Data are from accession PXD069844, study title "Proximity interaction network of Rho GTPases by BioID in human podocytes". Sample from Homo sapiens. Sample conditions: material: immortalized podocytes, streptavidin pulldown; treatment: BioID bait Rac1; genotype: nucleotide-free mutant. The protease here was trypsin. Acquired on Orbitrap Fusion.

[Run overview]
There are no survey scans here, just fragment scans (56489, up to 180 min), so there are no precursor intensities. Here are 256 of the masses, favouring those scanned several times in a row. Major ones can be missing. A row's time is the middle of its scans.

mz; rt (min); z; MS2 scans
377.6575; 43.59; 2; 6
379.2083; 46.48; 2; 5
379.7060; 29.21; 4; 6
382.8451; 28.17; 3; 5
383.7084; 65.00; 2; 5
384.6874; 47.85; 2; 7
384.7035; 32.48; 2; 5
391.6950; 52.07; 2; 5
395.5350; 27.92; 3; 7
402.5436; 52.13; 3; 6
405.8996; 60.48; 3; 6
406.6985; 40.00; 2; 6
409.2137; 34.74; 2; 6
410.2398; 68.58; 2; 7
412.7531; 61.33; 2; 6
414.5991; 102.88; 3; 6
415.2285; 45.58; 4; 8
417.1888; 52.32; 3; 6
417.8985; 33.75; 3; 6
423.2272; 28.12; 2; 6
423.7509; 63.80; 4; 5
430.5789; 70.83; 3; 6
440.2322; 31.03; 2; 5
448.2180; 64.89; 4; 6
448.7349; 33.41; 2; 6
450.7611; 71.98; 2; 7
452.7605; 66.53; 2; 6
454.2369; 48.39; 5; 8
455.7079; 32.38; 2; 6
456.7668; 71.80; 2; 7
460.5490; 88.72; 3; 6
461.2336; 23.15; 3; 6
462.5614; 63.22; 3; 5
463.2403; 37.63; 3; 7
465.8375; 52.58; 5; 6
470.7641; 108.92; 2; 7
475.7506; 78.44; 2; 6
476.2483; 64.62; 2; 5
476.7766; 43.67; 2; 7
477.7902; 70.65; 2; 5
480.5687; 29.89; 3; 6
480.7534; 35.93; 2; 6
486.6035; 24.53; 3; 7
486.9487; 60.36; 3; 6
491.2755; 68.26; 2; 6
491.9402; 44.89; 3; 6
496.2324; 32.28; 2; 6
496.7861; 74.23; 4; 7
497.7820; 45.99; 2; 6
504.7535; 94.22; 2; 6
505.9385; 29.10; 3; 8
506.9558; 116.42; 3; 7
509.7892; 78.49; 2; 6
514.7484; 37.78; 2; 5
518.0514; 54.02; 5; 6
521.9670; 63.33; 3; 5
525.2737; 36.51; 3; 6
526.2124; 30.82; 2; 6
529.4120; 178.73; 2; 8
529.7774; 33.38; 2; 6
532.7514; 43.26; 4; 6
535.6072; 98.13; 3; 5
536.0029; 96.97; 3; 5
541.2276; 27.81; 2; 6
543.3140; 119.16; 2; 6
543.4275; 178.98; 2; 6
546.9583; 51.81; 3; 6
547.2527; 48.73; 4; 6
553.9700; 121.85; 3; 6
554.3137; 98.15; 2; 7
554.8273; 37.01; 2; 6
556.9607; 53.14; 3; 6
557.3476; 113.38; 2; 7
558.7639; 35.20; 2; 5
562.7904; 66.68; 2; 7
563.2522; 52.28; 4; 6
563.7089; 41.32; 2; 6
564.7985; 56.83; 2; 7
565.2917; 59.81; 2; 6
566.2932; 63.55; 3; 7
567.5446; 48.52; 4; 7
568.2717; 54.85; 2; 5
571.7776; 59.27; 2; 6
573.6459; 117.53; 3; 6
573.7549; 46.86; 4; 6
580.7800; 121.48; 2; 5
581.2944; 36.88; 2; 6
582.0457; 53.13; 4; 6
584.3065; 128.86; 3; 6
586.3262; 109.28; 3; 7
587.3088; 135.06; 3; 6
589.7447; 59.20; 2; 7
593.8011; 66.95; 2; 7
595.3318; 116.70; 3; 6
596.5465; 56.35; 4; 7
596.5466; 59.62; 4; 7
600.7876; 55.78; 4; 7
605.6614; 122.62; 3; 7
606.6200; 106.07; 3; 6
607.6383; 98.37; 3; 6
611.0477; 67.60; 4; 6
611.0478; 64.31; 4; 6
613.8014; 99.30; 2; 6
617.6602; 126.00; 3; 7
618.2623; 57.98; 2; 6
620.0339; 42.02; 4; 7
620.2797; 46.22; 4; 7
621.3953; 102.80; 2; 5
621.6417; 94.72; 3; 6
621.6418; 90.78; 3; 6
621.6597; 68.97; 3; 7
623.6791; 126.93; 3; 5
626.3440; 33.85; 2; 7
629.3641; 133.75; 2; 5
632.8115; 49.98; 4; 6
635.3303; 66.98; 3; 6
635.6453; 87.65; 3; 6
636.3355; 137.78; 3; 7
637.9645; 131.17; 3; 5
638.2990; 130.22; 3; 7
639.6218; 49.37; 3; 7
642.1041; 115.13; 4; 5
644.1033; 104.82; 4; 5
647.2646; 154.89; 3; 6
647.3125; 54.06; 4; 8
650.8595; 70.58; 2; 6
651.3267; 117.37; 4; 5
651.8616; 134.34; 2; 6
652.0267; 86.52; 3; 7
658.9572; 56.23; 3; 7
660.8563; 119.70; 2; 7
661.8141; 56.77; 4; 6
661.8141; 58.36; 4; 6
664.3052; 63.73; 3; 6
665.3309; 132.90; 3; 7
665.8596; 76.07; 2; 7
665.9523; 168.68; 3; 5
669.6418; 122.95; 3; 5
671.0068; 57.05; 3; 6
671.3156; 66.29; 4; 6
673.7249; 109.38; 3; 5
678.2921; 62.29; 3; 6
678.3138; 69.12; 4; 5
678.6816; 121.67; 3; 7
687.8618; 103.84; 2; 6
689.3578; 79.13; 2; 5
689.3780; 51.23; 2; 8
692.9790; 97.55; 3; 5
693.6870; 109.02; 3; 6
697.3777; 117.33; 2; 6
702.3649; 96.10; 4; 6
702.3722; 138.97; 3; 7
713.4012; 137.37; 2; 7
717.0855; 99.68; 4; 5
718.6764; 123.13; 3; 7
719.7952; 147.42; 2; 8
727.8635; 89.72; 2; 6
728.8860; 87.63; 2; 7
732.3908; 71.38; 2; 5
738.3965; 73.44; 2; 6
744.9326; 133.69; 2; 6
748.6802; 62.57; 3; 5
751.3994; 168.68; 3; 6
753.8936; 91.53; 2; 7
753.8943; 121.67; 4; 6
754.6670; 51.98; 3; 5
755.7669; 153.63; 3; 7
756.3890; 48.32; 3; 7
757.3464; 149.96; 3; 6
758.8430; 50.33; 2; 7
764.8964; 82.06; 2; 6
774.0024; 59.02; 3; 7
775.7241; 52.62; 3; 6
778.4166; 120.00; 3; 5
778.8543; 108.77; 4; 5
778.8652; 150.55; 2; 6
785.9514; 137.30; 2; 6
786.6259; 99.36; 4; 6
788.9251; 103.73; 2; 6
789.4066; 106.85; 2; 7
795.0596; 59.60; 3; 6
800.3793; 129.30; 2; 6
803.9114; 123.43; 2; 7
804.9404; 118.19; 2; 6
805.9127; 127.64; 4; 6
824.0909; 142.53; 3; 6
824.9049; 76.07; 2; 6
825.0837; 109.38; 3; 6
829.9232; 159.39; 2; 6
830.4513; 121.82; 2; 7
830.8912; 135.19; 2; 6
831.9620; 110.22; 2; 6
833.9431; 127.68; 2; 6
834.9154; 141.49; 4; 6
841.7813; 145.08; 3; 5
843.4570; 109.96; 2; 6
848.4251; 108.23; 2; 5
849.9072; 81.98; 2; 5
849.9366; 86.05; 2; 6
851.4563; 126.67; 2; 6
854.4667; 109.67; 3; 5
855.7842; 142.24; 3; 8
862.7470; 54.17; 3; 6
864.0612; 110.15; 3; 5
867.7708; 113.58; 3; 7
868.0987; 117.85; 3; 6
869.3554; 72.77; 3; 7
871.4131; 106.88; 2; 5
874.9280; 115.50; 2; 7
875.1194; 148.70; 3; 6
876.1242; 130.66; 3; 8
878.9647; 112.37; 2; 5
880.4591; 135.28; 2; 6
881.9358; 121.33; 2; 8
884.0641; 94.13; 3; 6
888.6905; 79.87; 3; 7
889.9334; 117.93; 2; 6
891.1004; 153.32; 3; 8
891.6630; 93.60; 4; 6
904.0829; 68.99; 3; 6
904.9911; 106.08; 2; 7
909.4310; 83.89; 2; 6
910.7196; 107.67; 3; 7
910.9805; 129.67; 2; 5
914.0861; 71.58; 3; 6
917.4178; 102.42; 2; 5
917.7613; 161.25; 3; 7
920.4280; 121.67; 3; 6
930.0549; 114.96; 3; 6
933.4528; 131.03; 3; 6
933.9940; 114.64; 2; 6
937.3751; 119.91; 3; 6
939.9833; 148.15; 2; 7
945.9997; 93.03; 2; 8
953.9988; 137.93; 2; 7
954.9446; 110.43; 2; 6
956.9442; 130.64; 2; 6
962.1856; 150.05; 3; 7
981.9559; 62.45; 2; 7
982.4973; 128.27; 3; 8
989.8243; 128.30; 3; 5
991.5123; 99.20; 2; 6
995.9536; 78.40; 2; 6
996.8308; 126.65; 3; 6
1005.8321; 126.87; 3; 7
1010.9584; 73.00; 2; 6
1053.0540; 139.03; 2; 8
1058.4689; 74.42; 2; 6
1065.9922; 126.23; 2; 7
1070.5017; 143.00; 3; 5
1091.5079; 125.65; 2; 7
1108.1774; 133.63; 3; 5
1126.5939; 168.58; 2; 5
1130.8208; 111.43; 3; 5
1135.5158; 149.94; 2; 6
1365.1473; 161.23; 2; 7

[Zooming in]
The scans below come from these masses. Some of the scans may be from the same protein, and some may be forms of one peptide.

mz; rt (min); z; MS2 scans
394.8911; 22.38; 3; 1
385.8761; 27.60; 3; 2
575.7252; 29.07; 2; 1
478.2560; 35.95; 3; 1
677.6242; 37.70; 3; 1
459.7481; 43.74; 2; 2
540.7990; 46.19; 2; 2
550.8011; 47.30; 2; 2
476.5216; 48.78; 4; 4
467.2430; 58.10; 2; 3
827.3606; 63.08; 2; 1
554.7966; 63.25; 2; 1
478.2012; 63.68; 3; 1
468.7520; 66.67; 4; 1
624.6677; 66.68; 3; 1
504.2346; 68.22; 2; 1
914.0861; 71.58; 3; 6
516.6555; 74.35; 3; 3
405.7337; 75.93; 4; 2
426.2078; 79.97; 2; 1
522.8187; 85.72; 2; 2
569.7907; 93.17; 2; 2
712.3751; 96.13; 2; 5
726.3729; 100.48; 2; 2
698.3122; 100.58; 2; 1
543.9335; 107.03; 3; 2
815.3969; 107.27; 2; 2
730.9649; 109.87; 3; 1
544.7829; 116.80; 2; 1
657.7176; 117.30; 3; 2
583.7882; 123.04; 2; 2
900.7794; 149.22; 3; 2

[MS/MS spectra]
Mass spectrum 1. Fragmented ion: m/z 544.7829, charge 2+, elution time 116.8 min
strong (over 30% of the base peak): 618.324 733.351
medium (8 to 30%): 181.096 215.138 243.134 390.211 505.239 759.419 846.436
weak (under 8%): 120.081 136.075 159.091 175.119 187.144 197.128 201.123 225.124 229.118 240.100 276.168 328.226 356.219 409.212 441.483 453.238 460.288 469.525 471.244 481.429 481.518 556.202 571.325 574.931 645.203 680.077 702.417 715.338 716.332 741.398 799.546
Interpretation: [+27.9949]-TLLDIDNTR (confidence 85%)
Explained peaks: y1 (175.119) | y2 (276.168) | y3 (390.211) | y4 (505.239) | y5 (618.324) | y6 (733.351) | y7 (846.436) | b2 (243.134) | b3 (356.219) | b4 (471.244) | y6-H2O (715.338) | b2-H2O (225.124) | b4-H2O (453.238) | a2 (215.138) | a3 (328.226) | int LD-CO (201.123) | int LD (229.118)

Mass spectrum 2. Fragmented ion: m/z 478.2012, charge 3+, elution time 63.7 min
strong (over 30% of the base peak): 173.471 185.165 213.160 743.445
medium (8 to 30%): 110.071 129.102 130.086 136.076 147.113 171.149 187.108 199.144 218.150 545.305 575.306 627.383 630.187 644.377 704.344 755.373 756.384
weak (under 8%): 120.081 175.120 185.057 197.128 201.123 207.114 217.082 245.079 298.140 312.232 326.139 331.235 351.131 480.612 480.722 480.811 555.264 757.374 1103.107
Interpretation: DDM[+15.9949]HDVEDELAK (confidence 98%)
Explained peaks: y1 (147.113) | y2 (218.150) | y3 (331.235) | y5 (575.306) | y6 (704.344) | b5 (630.187) | y1-H2O (129.102) | y1-NH3 (130.086) | y2-NH3 (201.123) | immonium H (110.071)

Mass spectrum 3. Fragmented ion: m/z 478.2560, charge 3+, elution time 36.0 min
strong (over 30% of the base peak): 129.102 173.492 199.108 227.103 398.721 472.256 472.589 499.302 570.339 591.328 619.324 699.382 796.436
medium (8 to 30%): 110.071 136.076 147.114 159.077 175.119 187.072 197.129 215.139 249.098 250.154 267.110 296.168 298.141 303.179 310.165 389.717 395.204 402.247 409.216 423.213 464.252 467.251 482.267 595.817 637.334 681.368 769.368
Interpretation: ELKEHPEAPVQR (confidence 99%)
Explained peaks: y1 (175.119) | y2 (303.179) | y3 (402.247) | y4 (499.302) | y4++ (250.154) | y5 (570.339) | y6 (699.382) | y7 (796.436) | y7++ (398.721) | y8++ (467.251) | y10++ (595.817) | b5 (637.334) | y6-H2O (681.368) | y7-H2O++ (389.717) | b4-H2O (482.267) | b5-H2O (619.324) | b5-H2O++ (310.165) | b7-H2O++ (423.213) | a2 (215.139) | p-H2O+++ (472.256) | int PV (197.129) | int PE-CO (199.108) | int PE (227.103) | int EH-H2O (249.098) | int EH (267.110) | int PEA (298.141) | int KEH (395.204) | immonium H (110.071) | p-H2O+++ isotope (472.589)

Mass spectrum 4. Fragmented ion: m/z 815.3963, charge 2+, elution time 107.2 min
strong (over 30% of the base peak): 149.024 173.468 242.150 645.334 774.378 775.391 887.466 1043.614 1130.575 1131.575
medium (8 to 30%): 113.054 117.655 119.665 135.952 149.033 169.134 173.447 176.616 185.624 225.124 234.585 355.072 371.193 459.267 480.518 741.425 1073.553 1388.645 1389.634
Interpretation: LQEEGWLEGELNGR (confidence 99%)
Explained peaks: y4 (459.267) | y6 (645.334) | y7 (774.378) | y8 (887.466) | y9 (1073.553) | y10 (1130.575) | y12 (1388.645) | b2 (242.150) | b3 (371.193) | b2-NH3 (225.124) | y10 isotope (1131.575)

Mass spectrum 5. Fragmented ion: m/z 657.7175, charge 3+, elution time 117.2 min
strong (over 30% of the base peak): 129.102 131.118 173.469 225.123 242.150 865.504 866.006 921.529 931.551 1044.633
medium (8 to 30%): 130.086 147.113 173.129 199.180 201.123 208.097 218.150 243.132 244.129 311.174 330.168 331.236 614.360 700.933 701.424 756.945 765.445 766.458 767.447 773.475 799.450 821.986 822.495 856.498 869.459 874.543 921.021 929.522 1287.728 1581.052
Interpretation: IQSLELDKLGTSELLLAK (confidence 99%)
Explained peaks: y1 (147.113) | y2 (218.150) | y3 (331.236) | y7 (773.475) | y9 (931.551) | y10 (1044.633) | y13++ (700.933) | y14++ (765.445) | y15++ (821.986) | y16++ (865.504) | y17++ (929.522) | b2 (242.150) | y1-H2O (129.102) | y1-NH3 (130.086) | y2-NH3 (201.123) | y17-NH3++ (921.021) | b2-NH3 (225.123) | b3-H2O (311.174) | int DK (244.129) | int SLE (330.168) | y16++ isotope (866.006) | y17-NH3++ isotope (921.529)

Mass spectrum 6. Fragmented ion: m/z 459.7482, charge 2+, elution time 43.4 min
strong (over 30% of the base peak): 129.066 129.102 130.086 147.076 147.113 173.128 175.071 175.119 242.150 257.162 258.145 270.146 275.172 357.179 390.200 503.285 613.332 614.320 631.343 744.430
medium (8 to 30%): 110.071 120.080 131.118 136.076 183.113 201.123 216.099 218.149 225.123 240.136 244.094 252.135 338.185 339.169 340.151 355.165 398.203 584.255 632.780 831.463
Interpretation: SSLQLDQK (confidence 99%)
Explained peaks: y1 (147.113) | y2 (275.172) | y3 (390.200) | y4 (503.285) | y5 (631.343) | y6 (744.430) | y7 (831.463) | b2 (175.071) | y1-H2O (129.102) | y1-NH3 (130.086) | y2-H2O (257.162) | y2-NH3 (258.145) | y5-H2O (613.332) | y5-NH3 (614.320) | b3-H2O (270.146) | b4-H2O (398.203) | a2 (147.076) | int SL-CO (173.128) | int SL-H2O (183.113) | int SL (201.123) | int DQ-CO (216.099) | int LQ (242.150) | int DQ (244.094) | int QLD (357.179)

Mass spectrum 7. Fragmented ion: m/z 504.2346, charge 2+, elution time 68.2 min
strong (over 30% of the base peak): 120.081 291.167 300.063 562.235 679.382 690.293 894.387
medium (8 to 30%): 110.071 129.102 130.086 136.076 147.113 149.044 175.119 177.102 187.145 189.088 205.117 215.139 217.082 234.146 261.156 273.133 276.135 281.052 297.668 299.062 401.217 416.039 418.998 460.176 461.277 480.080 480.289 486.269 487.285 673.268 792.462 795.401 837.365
Interpretation: IGFQC[+58.0055]PER (confidence 99%)
Explained peaks: y1 (175.119) | y3 (401.217) | y4 (562.235) | y5 (690.293) | y6 (837.365) | y7 (894.387) | y5-NH3 (673.268) | immonium F (120.081)

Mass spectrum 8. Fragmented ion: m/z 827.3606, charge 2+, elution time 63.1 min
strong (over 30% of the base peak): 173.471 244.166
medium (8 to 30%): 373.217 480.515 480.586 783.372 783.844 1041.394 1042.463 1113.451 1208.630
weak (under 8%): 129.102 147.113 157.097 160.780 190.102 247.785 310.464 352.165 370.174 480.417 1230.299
Interpretation: SPGGAGGGASGDGGFYDPK (confidence 90%)
Explained peaks: y1 (147.113) | y2 (244.166) | y7 (783.372) | y10 (1042.463) | y18++ (783.844) | b5 (370.174) | y1-H2O (129.102) | b5-H2O (352.165) | a2 (157.097)

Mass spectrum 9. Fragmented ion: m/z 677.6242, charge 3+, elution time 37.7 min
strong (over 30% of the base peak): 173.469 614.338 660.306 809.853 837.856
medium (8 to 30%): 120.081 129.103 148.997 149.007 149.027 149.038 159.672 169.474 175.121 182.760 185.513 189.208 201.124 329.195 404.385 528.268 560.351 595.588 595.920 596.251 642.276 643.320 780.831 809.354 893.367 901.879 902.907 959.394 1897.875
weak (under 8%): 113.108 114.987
Interpretation: LDQGGC[+58.0055]DNDRQQGAGEPGR (confidence 90%)
Explained peaks: y1 (175.121) | y3 (329.195) | y7 (643.320) | y10++ (528.268) | y14++ (780.831) | y15++ (809.354) | y16++ (837.856) | y17++ (901.879) | y18++ (959.394) | y17-NH3++ (893.367) | a2 (201.124)

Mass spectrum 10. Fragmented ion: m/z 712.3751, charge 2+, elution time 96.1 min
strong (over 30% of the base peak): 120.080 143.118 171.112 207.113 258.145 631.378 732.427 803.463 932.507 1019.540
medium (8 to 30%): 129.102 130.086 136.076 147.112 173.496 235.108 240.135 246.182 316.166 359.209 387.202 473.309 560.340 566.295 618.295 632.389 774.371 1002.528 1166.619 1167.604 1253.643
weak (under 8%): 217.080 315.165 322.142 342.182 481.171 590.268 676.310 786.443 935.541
Interpretation: GLSFSEATASNLVK (confidence 99%)
Explained peaks: y1 (147.112) | y2 (246.182) | y4 (473.309) | y5 (560.340) | y6 (631.378) | y7 (732.427) | y8 (803.463) | y9 (932.507) | y10 (1019.540) | y11 (1166.619) | y12 (1253.643) | b2 (171.112) | b3 (258.145) | y1-H2O (129.102) | y1-NH3 (130.086) | y8-NH3 (786.443) | b3-H2O (240.135) | b4-H2O (387.202) | a2 (143.118) | int SF-CO (207.113) | int SE (217.080) | int SF (235.108) | int SNL (315.165) | int SFS (322.142) | immonium F (120.080)

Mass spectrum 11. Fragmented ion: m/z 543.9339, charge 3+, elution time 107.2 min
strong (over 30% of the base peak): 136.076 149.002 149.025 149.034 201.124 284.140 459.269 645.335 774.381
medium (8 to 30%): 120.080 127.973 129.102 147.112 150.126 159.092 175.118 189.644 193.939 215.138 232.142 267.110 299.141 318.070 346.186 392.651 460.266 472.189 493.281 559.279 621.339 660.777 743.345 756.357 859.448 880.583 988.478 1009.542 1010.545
The same neutral mass as scan 4, in a different charge state and at about the same time. The peaks in common include scan 4's y4, y6 and y7.
Interpretation: LQEEGWLEGELNGR (confidence 99%)
Explained peaks: y1 (175.118) | y2 (232.142) | y3 (346.186) | y4 (459.269) | y6 (645.335) | y7 (774.381) | b6 (743.345) | immonium W (159.092)

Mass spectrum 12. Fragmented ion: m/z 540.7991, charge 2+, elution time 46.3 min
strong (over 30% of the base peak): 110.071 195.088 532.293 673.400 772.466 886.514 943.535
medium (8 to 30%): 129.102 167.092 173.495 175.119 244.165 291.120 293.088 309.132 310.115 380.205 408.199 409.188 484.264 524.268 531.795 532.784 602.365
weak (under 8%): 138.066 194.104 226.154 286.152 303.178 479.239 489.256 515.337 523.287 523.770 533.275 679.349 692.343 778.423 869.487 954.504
Interpretation: HGNVASLVQR (confidence 99%)
Explained peaks: y1 (175.119) | y2 (303.178) | y4 (515.337) | y5 (602.365) | y6 (673.400) | y7 (772.466) | y8 (886.514) | y9 (943.535) | b2 (195.088) | b3 (309.132) | b4 (408.199) | b5 (479.239) | b7 (679.349) | b8 (778.423) | y2-NH3 (286.152) | y8-NH3 (869.487) | b3-H2O (291.120) | a2 (167.092) | a4 (380.205) | p-H2O++ (531.795) | p-NH3++ (532.293) | immonium H (110.071)

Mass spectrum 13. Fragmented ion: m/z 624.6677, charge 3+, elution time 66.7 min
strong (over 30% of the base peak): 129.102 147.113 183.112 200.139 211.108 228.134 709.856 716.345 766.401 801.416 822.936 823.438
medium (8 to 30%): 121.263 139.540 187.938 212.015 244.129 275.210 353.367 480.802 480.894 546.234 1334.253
Interpretation: LNLLTC[+58.0055]QVKPNAEDKK (confidence 90%)
Explained peaks: y1 (147.113) | y2 (275.210) | y7 (801.416) | y12++ (709.856) | y13++ (766.401) | y14++ (822.936) | b2 (228.134) | y1-H2O (129.102) | b2-NH3 (211.108) | a2 (200.139) | int DK (244.129) | y14++ isotope (823.438)

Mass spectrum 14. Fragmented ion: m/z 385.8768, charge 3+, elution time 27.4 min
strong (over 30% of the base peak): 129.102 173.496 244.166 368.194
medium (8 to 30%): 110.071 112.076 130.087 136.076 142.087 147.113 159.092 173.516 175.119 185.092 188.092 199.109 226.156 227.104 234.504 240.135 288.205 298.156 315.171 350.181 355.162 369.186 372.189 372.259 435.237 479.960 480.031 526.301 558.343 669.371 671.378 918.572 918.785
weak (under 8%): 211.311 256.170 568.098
Interpretation: KQDPEWKPK (confidence 99%)
Explained peaks: y1 (147.113) | y2 (244.166) | y3 (372.259) | y4 (558.343) | b3 (372.189) | y1-H2O (129.102) | y1-NH3 (130.087) | y2-H2O (226.156) | y5-H2O (669.371) | b2-NH3 (240.135) | b3-NH3 (355.162) | immonium W (159.092)

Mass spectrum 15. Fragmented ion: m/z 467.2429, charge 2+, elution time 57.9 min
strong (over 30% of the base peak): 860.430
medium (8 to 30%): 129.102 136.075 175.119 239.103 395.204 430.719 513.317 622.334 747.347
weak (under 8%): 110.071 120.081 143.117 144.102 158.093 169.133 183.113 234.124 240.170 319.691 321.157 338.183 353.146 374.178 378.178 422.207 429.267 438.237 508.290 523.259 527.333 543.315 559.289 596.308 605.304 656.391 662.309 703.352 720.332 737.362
Interpretation: T[-18.0106]LDNLGYR (confidence 90%)
Explained peaks: y1 (175.119) | y2 (338.183) | y3 (395.204) | y4 (508.290) | y5 (622.334) | y6 (737.362) | b6 (596.308) | y1-NH3 (158.093) | y2-NH3 (321.157) | y3-NH3 (378.178) | y5-NH3 (605.304) | y6-NH3 (720.332) | a2 (169.133) | immonium Y (136.075)

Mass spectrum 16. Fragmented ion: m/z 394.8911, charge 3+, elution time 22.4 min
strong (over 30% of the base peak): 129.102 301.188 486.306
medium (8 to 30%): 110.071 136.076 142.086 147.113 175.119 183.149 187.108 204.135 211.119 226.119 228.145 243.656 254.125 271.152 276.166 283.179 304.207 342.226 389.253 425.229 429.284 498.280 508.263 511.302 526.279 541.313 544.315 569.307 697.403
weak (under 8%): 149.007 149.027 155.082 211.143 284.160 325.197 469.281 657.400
Interpretation: NRPGTLDKPGK (confidence 99%)
Explained peaks: y1 (147.113) | y2 (204.135) | y3 (301.188) | y4 (429.284) | y5 (544.315) | y6 (657.400) | b2 (271.152) | b4 (425.229) | b5 (526.279) | y1-H2O (129.102) | y2-NH3 (187.108) | y3-H2O (283.179) | y3-NH3 (284.160) | b2-NH3 (254.125) | b5-H2O (508.263) | a5 (498.280)

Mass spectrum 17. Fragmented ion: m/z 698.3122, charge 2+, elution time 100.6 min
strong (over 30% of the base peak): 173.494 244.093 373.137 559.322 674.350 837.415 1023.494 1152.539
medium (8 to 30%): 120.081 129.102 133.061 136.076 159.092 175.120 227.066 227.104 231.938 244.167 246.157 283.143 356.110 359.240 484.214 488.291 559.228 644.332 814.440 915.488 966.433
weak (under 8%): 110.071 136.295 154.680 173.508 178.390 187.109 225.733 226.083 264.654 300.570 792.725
Interpretation: DQEWYDAEIAR (confidence 99%)
Explained peaks: y1 (175.120) | y2 (246.157) | y3 (359.240) | y5 (559.322) | y6 (674.350) | y7 (837.415) | y8 (1023.494) | y9 (1152.539) | b2 (244.093) | b3 (373.137) | b2-H2O (226.083) | b2-NH3 (227.066) | b3-NH3 (356.110) | immonium Y (136.076) | immonium W (159.092)

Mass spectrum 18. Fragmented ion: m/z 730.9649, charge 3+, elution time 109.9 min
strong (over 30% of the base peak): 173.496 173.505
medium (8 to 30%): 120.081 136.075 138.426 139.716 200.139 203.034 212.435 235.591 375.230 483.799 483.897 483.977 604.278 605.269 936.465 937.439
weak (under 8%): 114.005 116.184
Interpretation: no peptide assigned

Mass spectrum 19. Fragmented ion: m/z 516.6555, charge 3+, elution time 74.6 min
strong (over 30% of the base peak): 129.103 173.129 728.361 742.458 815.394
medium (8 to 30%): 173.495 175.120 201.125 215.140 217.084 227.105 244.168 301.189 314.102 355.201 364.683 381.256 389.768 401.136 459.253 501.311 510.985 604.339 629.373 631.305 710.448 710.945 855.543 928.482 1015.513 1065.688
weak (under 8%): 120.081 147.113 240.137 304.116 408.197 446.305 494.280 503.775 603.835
Interpretation: KPEKPLILQSLGPK (confidence 99%)
Explained peaks: y1 (147.113) | y2 (244.168) | y3 (301.189) | y5 (501.311) | y6 (629.373) | y7 (742.458) | y8 (855.543) | y10 (1065.688) | y13++ (710.448) | b3 (355.201) | y1-H2O (129.103) | p-NH3+++ (510.985) | y13++ isotope (710.945)

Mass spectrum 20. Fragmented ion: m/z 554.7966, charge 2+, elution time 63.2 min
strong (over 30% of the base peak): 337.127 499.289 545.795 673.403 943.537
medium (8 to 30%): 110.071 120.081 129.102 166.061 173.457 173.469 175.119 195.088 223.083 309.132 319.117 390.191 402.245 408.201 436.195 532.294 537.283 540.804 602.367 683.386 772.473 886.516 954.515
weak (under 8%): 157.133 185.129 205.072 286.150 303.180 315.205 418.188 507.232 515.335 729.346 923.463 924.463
Relative to scan 12, the neutral mass is about 28.00 Da heavier. Shared peaks include that scan's y1, y2, y4, y5, y6, y7, y8 and y9. Shifted by that mass: that scan's b2 to 223.083, b3 to 337.127, b4 to 436.195, b5 to 507.232.
Interpretation: [+27.9949]-HGNVASLVQR (confidence 90%)
Explained peaks: y1 (175.119) | y2 (303.180) | y3 (402.245) | y4 (515.335) | y5 (602.367) | y6 (673.403) | y7 (772.473) | y8 (886.516) | y9 (943.537) | b1 (166.061) | b2 (223.083) | b3 (337.127) | b4 (436.195) | b5 (507.232) | y2-NH3 (286.150) | b2-H2O (205.072) | b3-H2O (319.117) | b4-H2O (418.188) | a2 (195.088) | a3 (309.132) | a4 (408.201) | p-H2O++ (545.795) | immonium H (110.071)

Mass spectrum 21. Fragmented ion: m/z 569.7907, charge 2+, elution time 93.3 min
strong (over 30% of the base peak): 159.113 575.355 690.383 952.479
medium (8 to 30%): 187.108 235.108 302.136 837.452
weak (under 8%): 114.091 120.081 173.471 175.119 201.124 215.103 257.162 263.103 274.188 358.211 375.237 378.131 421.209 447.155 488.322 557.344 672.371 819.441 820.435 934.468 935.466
Interpretation: SVDFDSLTVR (confidence 99%)
Explained peaks: y1 (175.119) | y2 (274.188) | y3 (375.237) | y4 (488.322) | y5 (575.355) | y6 (690.383) | y7 (837.452) | y8 (952.479) | b2 (187.108) | b3 (302.136) | y2-NH3 (257.162) | y3-NH3 (358.211) | y5-H2O (557.344) | y6-H2O (672.371) | y7-H2O (819.441) | y8-H2O (934.468) | a2 (159.113) | int SL (201.124) | int VD (215.103) | int DF-CO (235.108) | int DF (263.103) | int DFD (378.131) | immonium F (120.081) | y8-H2O isotope (935.466)

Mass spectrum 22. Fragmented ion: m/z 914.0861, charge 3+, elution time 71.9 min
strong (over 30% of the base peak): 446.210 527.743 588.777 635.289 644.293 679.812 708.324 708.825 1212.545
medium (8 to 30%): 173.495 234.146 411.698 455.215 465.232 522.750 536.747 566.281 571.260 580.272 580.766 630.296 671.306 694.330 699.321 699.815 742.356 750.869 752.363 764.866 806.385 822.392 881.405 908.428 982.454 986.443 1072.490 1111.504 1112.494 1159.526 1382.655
Interpretation: unassigned

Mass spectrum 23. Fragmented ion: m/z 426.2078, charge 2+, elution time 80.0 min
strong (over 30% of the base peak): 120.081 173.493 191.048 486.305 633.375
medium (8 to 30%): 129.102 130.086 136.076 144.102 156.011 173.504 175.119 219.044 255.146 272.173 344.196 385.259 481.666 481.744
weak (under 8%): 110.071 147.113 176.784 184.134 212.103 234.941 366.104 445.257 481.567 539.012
Interpretation: GC[+58.0055]FTLPR (confidence 99%)
Explained peaks: y1 (175.119) | y2 (272.173) | y3 (385.259) | y4 (486.305) | y5 (633.375) | b2 (219.044) | y2-NH3 (255.146) | a2 (191.048) | immonium F (120.081)

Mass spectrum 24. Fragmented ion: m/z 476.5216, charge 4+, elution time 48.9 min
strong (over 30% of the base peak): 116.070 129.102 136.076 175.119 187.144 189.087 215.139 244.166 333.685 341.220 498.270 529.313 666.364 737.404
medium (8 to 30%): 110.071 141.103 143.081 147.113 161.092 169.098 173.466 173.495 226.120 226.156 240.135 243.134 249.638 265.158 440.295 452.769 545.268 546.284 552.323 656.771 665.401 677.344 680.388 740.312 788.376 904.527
Interpretation: STLEQKPSKPAAPQVPPK (confidence 90%)
Explained peaks: y1 (147.113) | y2 (244.166) | y3 (341.220) | y4 (440.295) | y6 (665.401) | y9 (904.527) | y9++ (452.769) | b2 (189.087) | y1-H2O (129.102) | y2-H2O (226.156) | a2 (161.092) | int PAA (240.135)

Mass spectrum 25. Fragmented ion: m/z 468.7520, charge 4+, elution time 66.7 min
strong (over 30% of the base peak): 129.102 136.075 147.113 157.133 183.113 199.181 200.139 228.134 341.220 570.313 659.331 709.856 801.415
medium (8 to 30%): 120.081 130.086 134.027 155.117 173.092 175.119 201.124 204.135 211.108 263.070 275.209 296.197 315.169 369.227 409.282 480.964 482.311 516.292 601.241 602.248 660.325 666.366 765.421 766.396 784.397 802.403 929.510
The same neutral mass as scan 13, in a different charge state and at about the same time. Shared peaks include that scan's b2, y1, y2, y7, y12++ and y13++.
Interpretation: LNLLTC[+58.0055]QVKPNAEDKK (confidence 99%)
Explained peaks: y1 (147.113) | y2 (275.209) | y7 (801.415) | y8 (929.510) | y11++ (659.331) | y12++ (709.856) | y13++ (766.396) | b2 (228.134) | b3 (341.220) | y1-H2O (129.102) | y1-NH3 (130.086) | y10-NH3++ (570.313) | b2-NH3 (211.108) | a2 (200.139) | int TC[+58.0055] (263.070)

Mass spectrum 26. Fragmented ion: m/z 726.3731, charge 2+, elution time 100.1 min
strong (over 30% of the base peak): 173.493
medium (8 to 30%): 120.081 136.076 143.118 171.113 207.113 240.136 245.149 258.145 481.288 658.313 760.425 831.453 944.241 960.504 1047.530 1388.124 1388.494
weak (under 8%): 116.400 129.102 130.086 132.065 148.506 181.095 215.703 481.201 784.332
Interpretation: GLSFSEATAS[+27.9949]NLVK (confidence 30%) or GLSFSEAT[+27.9949]ASNLVK (confidence 10%)
Same sequence; the site is what is uncertain.
Explained peaks, assuming the first: y7 (760.425) | y8 (831.453) | y9 (960.504) | y10 (1047.530) | b2 (171.113) | b3 (258.145) | y1-H2O (129.102) | y1-NH3 (130.086) | b3-H2O (240.136) | a2 (143.118) | immonium F (120.081)

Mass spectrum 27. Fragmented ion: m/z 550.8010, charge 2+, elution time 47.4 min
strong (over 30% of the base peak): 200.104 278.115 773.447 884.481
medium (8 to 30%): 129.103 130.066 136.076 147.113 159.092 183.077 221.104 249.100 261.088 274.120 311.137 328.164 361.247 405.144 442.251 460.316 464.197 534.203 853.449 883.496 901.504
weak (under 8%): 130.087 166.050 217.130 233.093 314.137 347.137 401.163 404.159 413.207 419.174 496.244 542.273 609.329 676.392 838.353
Interpretation: AQQPSEVTLK (confidence 99%)
Explained peaks: y1 (147.113) | y3 (361.247) | y4 (460.316) | y6 (676.392) | y7 (773.447) | y8 (901.504) | b2 (200.104) | b3 (328.164) | y1-H2O (129.103) | y1-NH3 (130.087) | y8-H2O (883.496) | y8-NH3 (884.481) | y8-H2O++ (442.251) | b2-NH3 (183.077) | b3-NH3 (311.137) | int PSE (314.137) | int PSEV (413.207)

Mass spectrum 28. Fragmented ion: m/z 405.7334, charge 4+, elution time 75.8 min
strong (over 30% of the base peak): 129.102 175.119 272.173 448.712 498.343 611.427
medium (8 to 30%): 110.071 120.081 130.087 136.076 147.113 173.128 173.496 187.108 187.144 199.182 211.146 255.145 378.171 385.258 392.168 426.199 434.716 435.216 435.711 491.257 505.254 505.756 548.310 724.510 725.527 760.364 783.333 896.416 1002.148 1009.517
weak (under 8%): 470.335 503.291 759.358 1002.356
Interpretation: ISK[+58.0055]EQDHIIIIPR (confidence 65%)
Explained peaks: y1 (175.119) | y2 (272.173) | y3 (385.258) | y4 (498.343) | y5 (611.427) | y6 (724.510) | b6 (759.358) | b7 (896.416) | b7++ (448.712) | b8++ (505.254) | y2-NH3 (255.145) | a2 (173.128) | int IP (211.146) | immonium H (110.071) | b8++ isotope (505.756)

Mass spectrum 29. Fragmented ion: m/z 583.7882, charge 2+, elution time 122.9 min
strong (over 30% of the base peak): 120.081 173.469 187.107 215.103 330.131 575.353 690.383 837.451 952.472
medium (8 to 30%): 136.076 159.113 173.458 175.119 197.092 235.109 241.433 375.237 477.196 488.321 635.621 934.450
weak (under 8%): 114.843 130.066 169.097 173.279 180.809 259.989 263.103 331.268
Relative to scan 21, this peptide measures about 27.99 Da heavier. Shared peaks include scan 21's y1, y3, y4, y5, y6, y7 and y8. Moved by the same mass: that scan's b2 to 215.103, b3 to 330.131.
Interpretation: [+27.9949]-SVDFDSLTVR (confidence 85%) or S[+27.9949]VDFDSLTVR (confidence 5%)
Same sequence; the site is what is uncertain.
Explained peaks, assuming the first: y1 (175.119) | y3 (375.237) | y4 (488.321) | y5 (575.353) | y6 (690.383) | y7 (837.451) | y8 (952.472) | b2 (215.103) | b3 (330.131) | b4 (477.196) | b2-H2O (197.092) | a2 (187.107) | int DF-CO (235.109) | int DF (263.103) | immonium F (120.081)

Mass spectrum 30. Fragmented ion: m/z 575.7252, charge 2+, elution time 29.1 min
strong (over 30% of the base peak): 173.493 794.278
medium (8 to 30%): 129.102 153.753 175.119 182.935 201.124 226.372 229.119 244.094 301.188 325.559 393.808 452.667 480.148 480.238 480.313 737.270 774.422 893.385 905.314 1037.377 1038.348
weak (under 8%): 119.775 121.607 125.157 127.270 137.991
Interpretation: LDQGGC[+58.0055]DNDR (confidence 90%)
Explained peaks: y1 (175.119) | y7 (794.278) | y9 (1037.377) | b2 (229.119) | y8-NH3 (905.314) | y8-H2O++ (452.667) | a2 (201.124)

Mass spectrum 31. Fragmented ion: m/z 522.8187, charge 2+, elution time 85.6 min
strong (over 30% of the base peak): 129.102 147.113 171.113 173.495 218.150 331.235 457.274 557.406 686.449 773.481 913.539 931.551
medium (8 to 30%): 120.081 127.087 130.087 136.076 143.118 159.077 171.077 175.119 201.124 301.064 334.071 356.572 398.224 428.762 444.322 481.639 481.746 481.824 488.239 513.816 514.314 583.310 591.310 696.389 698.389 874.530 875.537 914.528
Against scan 5, the neutral mass is about 926.51 Da lighter. The peaks in common include scan 5's y1, y2, y3, y7 and y9.
Interpretation: LGTSELLLAK (confidence 99%)
Explained peaks: y1 (147.113) | y2 (218.150) | y3 (331.235) | y4 (444.322) | y5 (557.406) | y6 (686.449) | y7 (773.481) | y8 (874.530) | y9 (931.551) | b2 (171.113) | b5 (488.239) | y1-H2O (129.102) | y1-NH3 (130.087) | y2-NH3 (201.124) | y8-H2O++ (428.762) | y9-H2O (913.539) | y9-NH3 (914.528) | y9-H2O++ (457.274) | b6-H2O (583.310) | b7-H2O (696.389) | a2 (143.118) | p-H2O++ (513.816) | p-NH3++ (514.314) | int GT (159.077) | y8 isotope (875.537)

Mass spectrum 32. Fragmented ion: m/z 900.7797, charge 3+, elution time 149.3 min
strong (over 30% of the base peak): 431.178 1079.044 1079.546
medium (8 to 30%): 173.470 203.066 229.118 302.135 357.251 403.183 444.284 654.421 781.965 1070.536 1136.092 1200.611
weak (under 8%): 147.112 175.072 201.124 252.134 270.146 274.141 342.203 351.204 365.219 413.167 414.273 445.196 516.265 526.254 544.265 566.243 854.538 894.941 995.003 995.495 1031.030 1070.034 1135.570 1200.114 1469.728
Interpretation: SDVEIPATVTAFSFEDDTVPLSPLK, carrying a sodium ion in place of a proton (+21.982 Da) at an undetermined site (confidence 90%)
Explained peaks: y1 (147.112) | y3 (357.251) | y4 (444.284) | y6 (654.421) | y8 (854.538) | y13 (1469.728) | y16++ (894.941) | y18++ (995.003) | y20++ (1079.044) | y22++ (1200.114) | b2 (203.066) | b3 (302.135) | b4 (431.178) | b5 (544.265) | y20-H2O++ (1070.034) | y20-NH3++ (1070.536) | b4-H2O (413.167) | b5-H2O (526.254) | b10-H2O (995.495) | a2 (175.072) | a3 (274.141) | a4 (403.183) | a5 (516.265) | int TV (201.124) | int VE (229.118) | int PAT-H2O (252.134) | int PAT (270.146) | int VEI (342.203) | y20++ isotope (1079.546) | y22++ isotope (1200.611)

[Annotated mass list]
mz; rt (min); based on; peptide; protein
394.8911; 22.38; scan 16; NRPGTLDKPGK; KIAA1217
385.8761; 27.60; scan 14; KQDPEWKPK; CCDC50
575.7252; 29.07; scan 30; LDQGGC[+58.0055]DNDR; SHISA2
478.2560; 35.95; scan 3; ELKEHPEAPVQR; TMEM237
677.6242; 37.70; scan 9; LDQGGC[+58.0055]DNDRQQGAGEPGR; SHISA2
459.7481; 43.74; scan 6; SSLQLDQK; ASAP1
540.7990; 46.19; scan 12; HGNVASLVQR; CD2AP
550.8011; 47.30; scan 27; AQQPSEVTLK; ASAP1
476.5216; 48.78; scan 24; STLEQKPSKPAAPQVPPK; CD2AP
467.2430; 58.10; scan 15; T[-18.0106]LDNLGYR; ADD3
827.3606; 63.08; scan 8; SPGGAGGGASGDGGFYDPK; NECTIN2
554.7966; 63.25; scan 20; [+27.9949]-HGNVASLVQR; CD2AP
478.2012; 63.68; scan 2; DDM[+15.9949]HDVEDELAK; ADD3
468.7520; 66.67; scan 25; LNLLTC[+58.0055]QVKPNAEDKK; ASAP1
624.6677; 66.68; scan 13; LNLLTC[+58.0055]QVKPNAEDKK; ASAP1
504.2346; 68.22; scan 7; IGFQC[+58.0055]PER; SHISA2
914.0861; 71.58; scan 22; unknown; -
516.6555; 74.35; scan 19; KPEKPLILQSLGPK; CD2AP
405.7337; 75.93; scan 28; ISK[+58.0055]EQDHIIIIPR (uncertain); ADD3, if the peptide is right
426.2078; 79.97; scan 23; GC[+58.0055]FTLPR; DVL3
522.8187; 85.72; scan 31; LGTSELLLAK; ASAP1 (or a close relative)
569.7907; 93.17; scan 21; SVDFDSLTVR; CD2AP
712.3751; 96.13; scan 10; GLSFSEATASNLVK; ADD3
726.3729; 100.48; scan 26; GLSFSEATAS[+27.9949]NLVK (only a guess); ADD3, if the peptide is right
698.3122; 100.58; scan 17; DQEWYDAEIAR; CCDC50
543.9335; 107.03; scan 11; LQEEGWLEGELNGR; CD2AP
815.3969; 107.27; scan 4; LQEEGWLEGELNGR; CD2AP
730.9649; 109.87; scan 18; unknown; -
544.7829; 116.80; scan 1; [+27.9949]-TLLDIDNTR; KRT9 (or a close relative), a contaminant
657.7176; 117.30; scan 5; IQSLELDKLGTSELLLAK; ASAP1
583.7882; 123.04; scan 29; [+27.9949]-SVDFDSLTVR (site uncertain); CD2AP
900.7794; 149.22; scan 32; SDVEIPATVTAFSFEDDTVPLSPLK with a sodium ion in place of a proton (+21.982 Da) (unlocalised); ADD3

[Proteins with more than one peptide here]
- Scans 2, 10, 15 and 32: 4 peptides of Gamma-adducin (ADD3, Q9UEY8). These scans cover residues 178-191, 377-384, 402-426 and 633-644 of its 706 residues. Scans 26 and 28 may belong here too.
- Scans 4, 11, 12, 19, 20, 21, 24 and 29: 5 peptides of CD2-associated protein (CD2AP, Q9Y5K6). These scans cover residues 32-45, 75-84, 240-253, 373-390 and 458-467 of its 639 residues.
- Scans 5, 6, 13, 25, 27 and 31: 5 peptides of Arf-GAP with SH3 domain, ANK repeat and PH domain-containing protein 1 (ASAP1, Q9ULH1). These scans cover residues 295-302, 368-383, 491-508 and 1011-1020 of its 1129 residues. 1 of the peptides could also come from a close relative.
- Scans 7, 9 and 30: 3 peptides of Protein shisa-2 homolog (SHISA2, Q6UWI4). These scans cover residues 50-57 and 83-101 of its 295 residues.
- Scans 14 and 17: 2 peptides of Coiled-coil domain-containing protein 50 (CCDC50, Q8IVM0). These scans cover residues 170-180 and 232-240 of its 306 residues.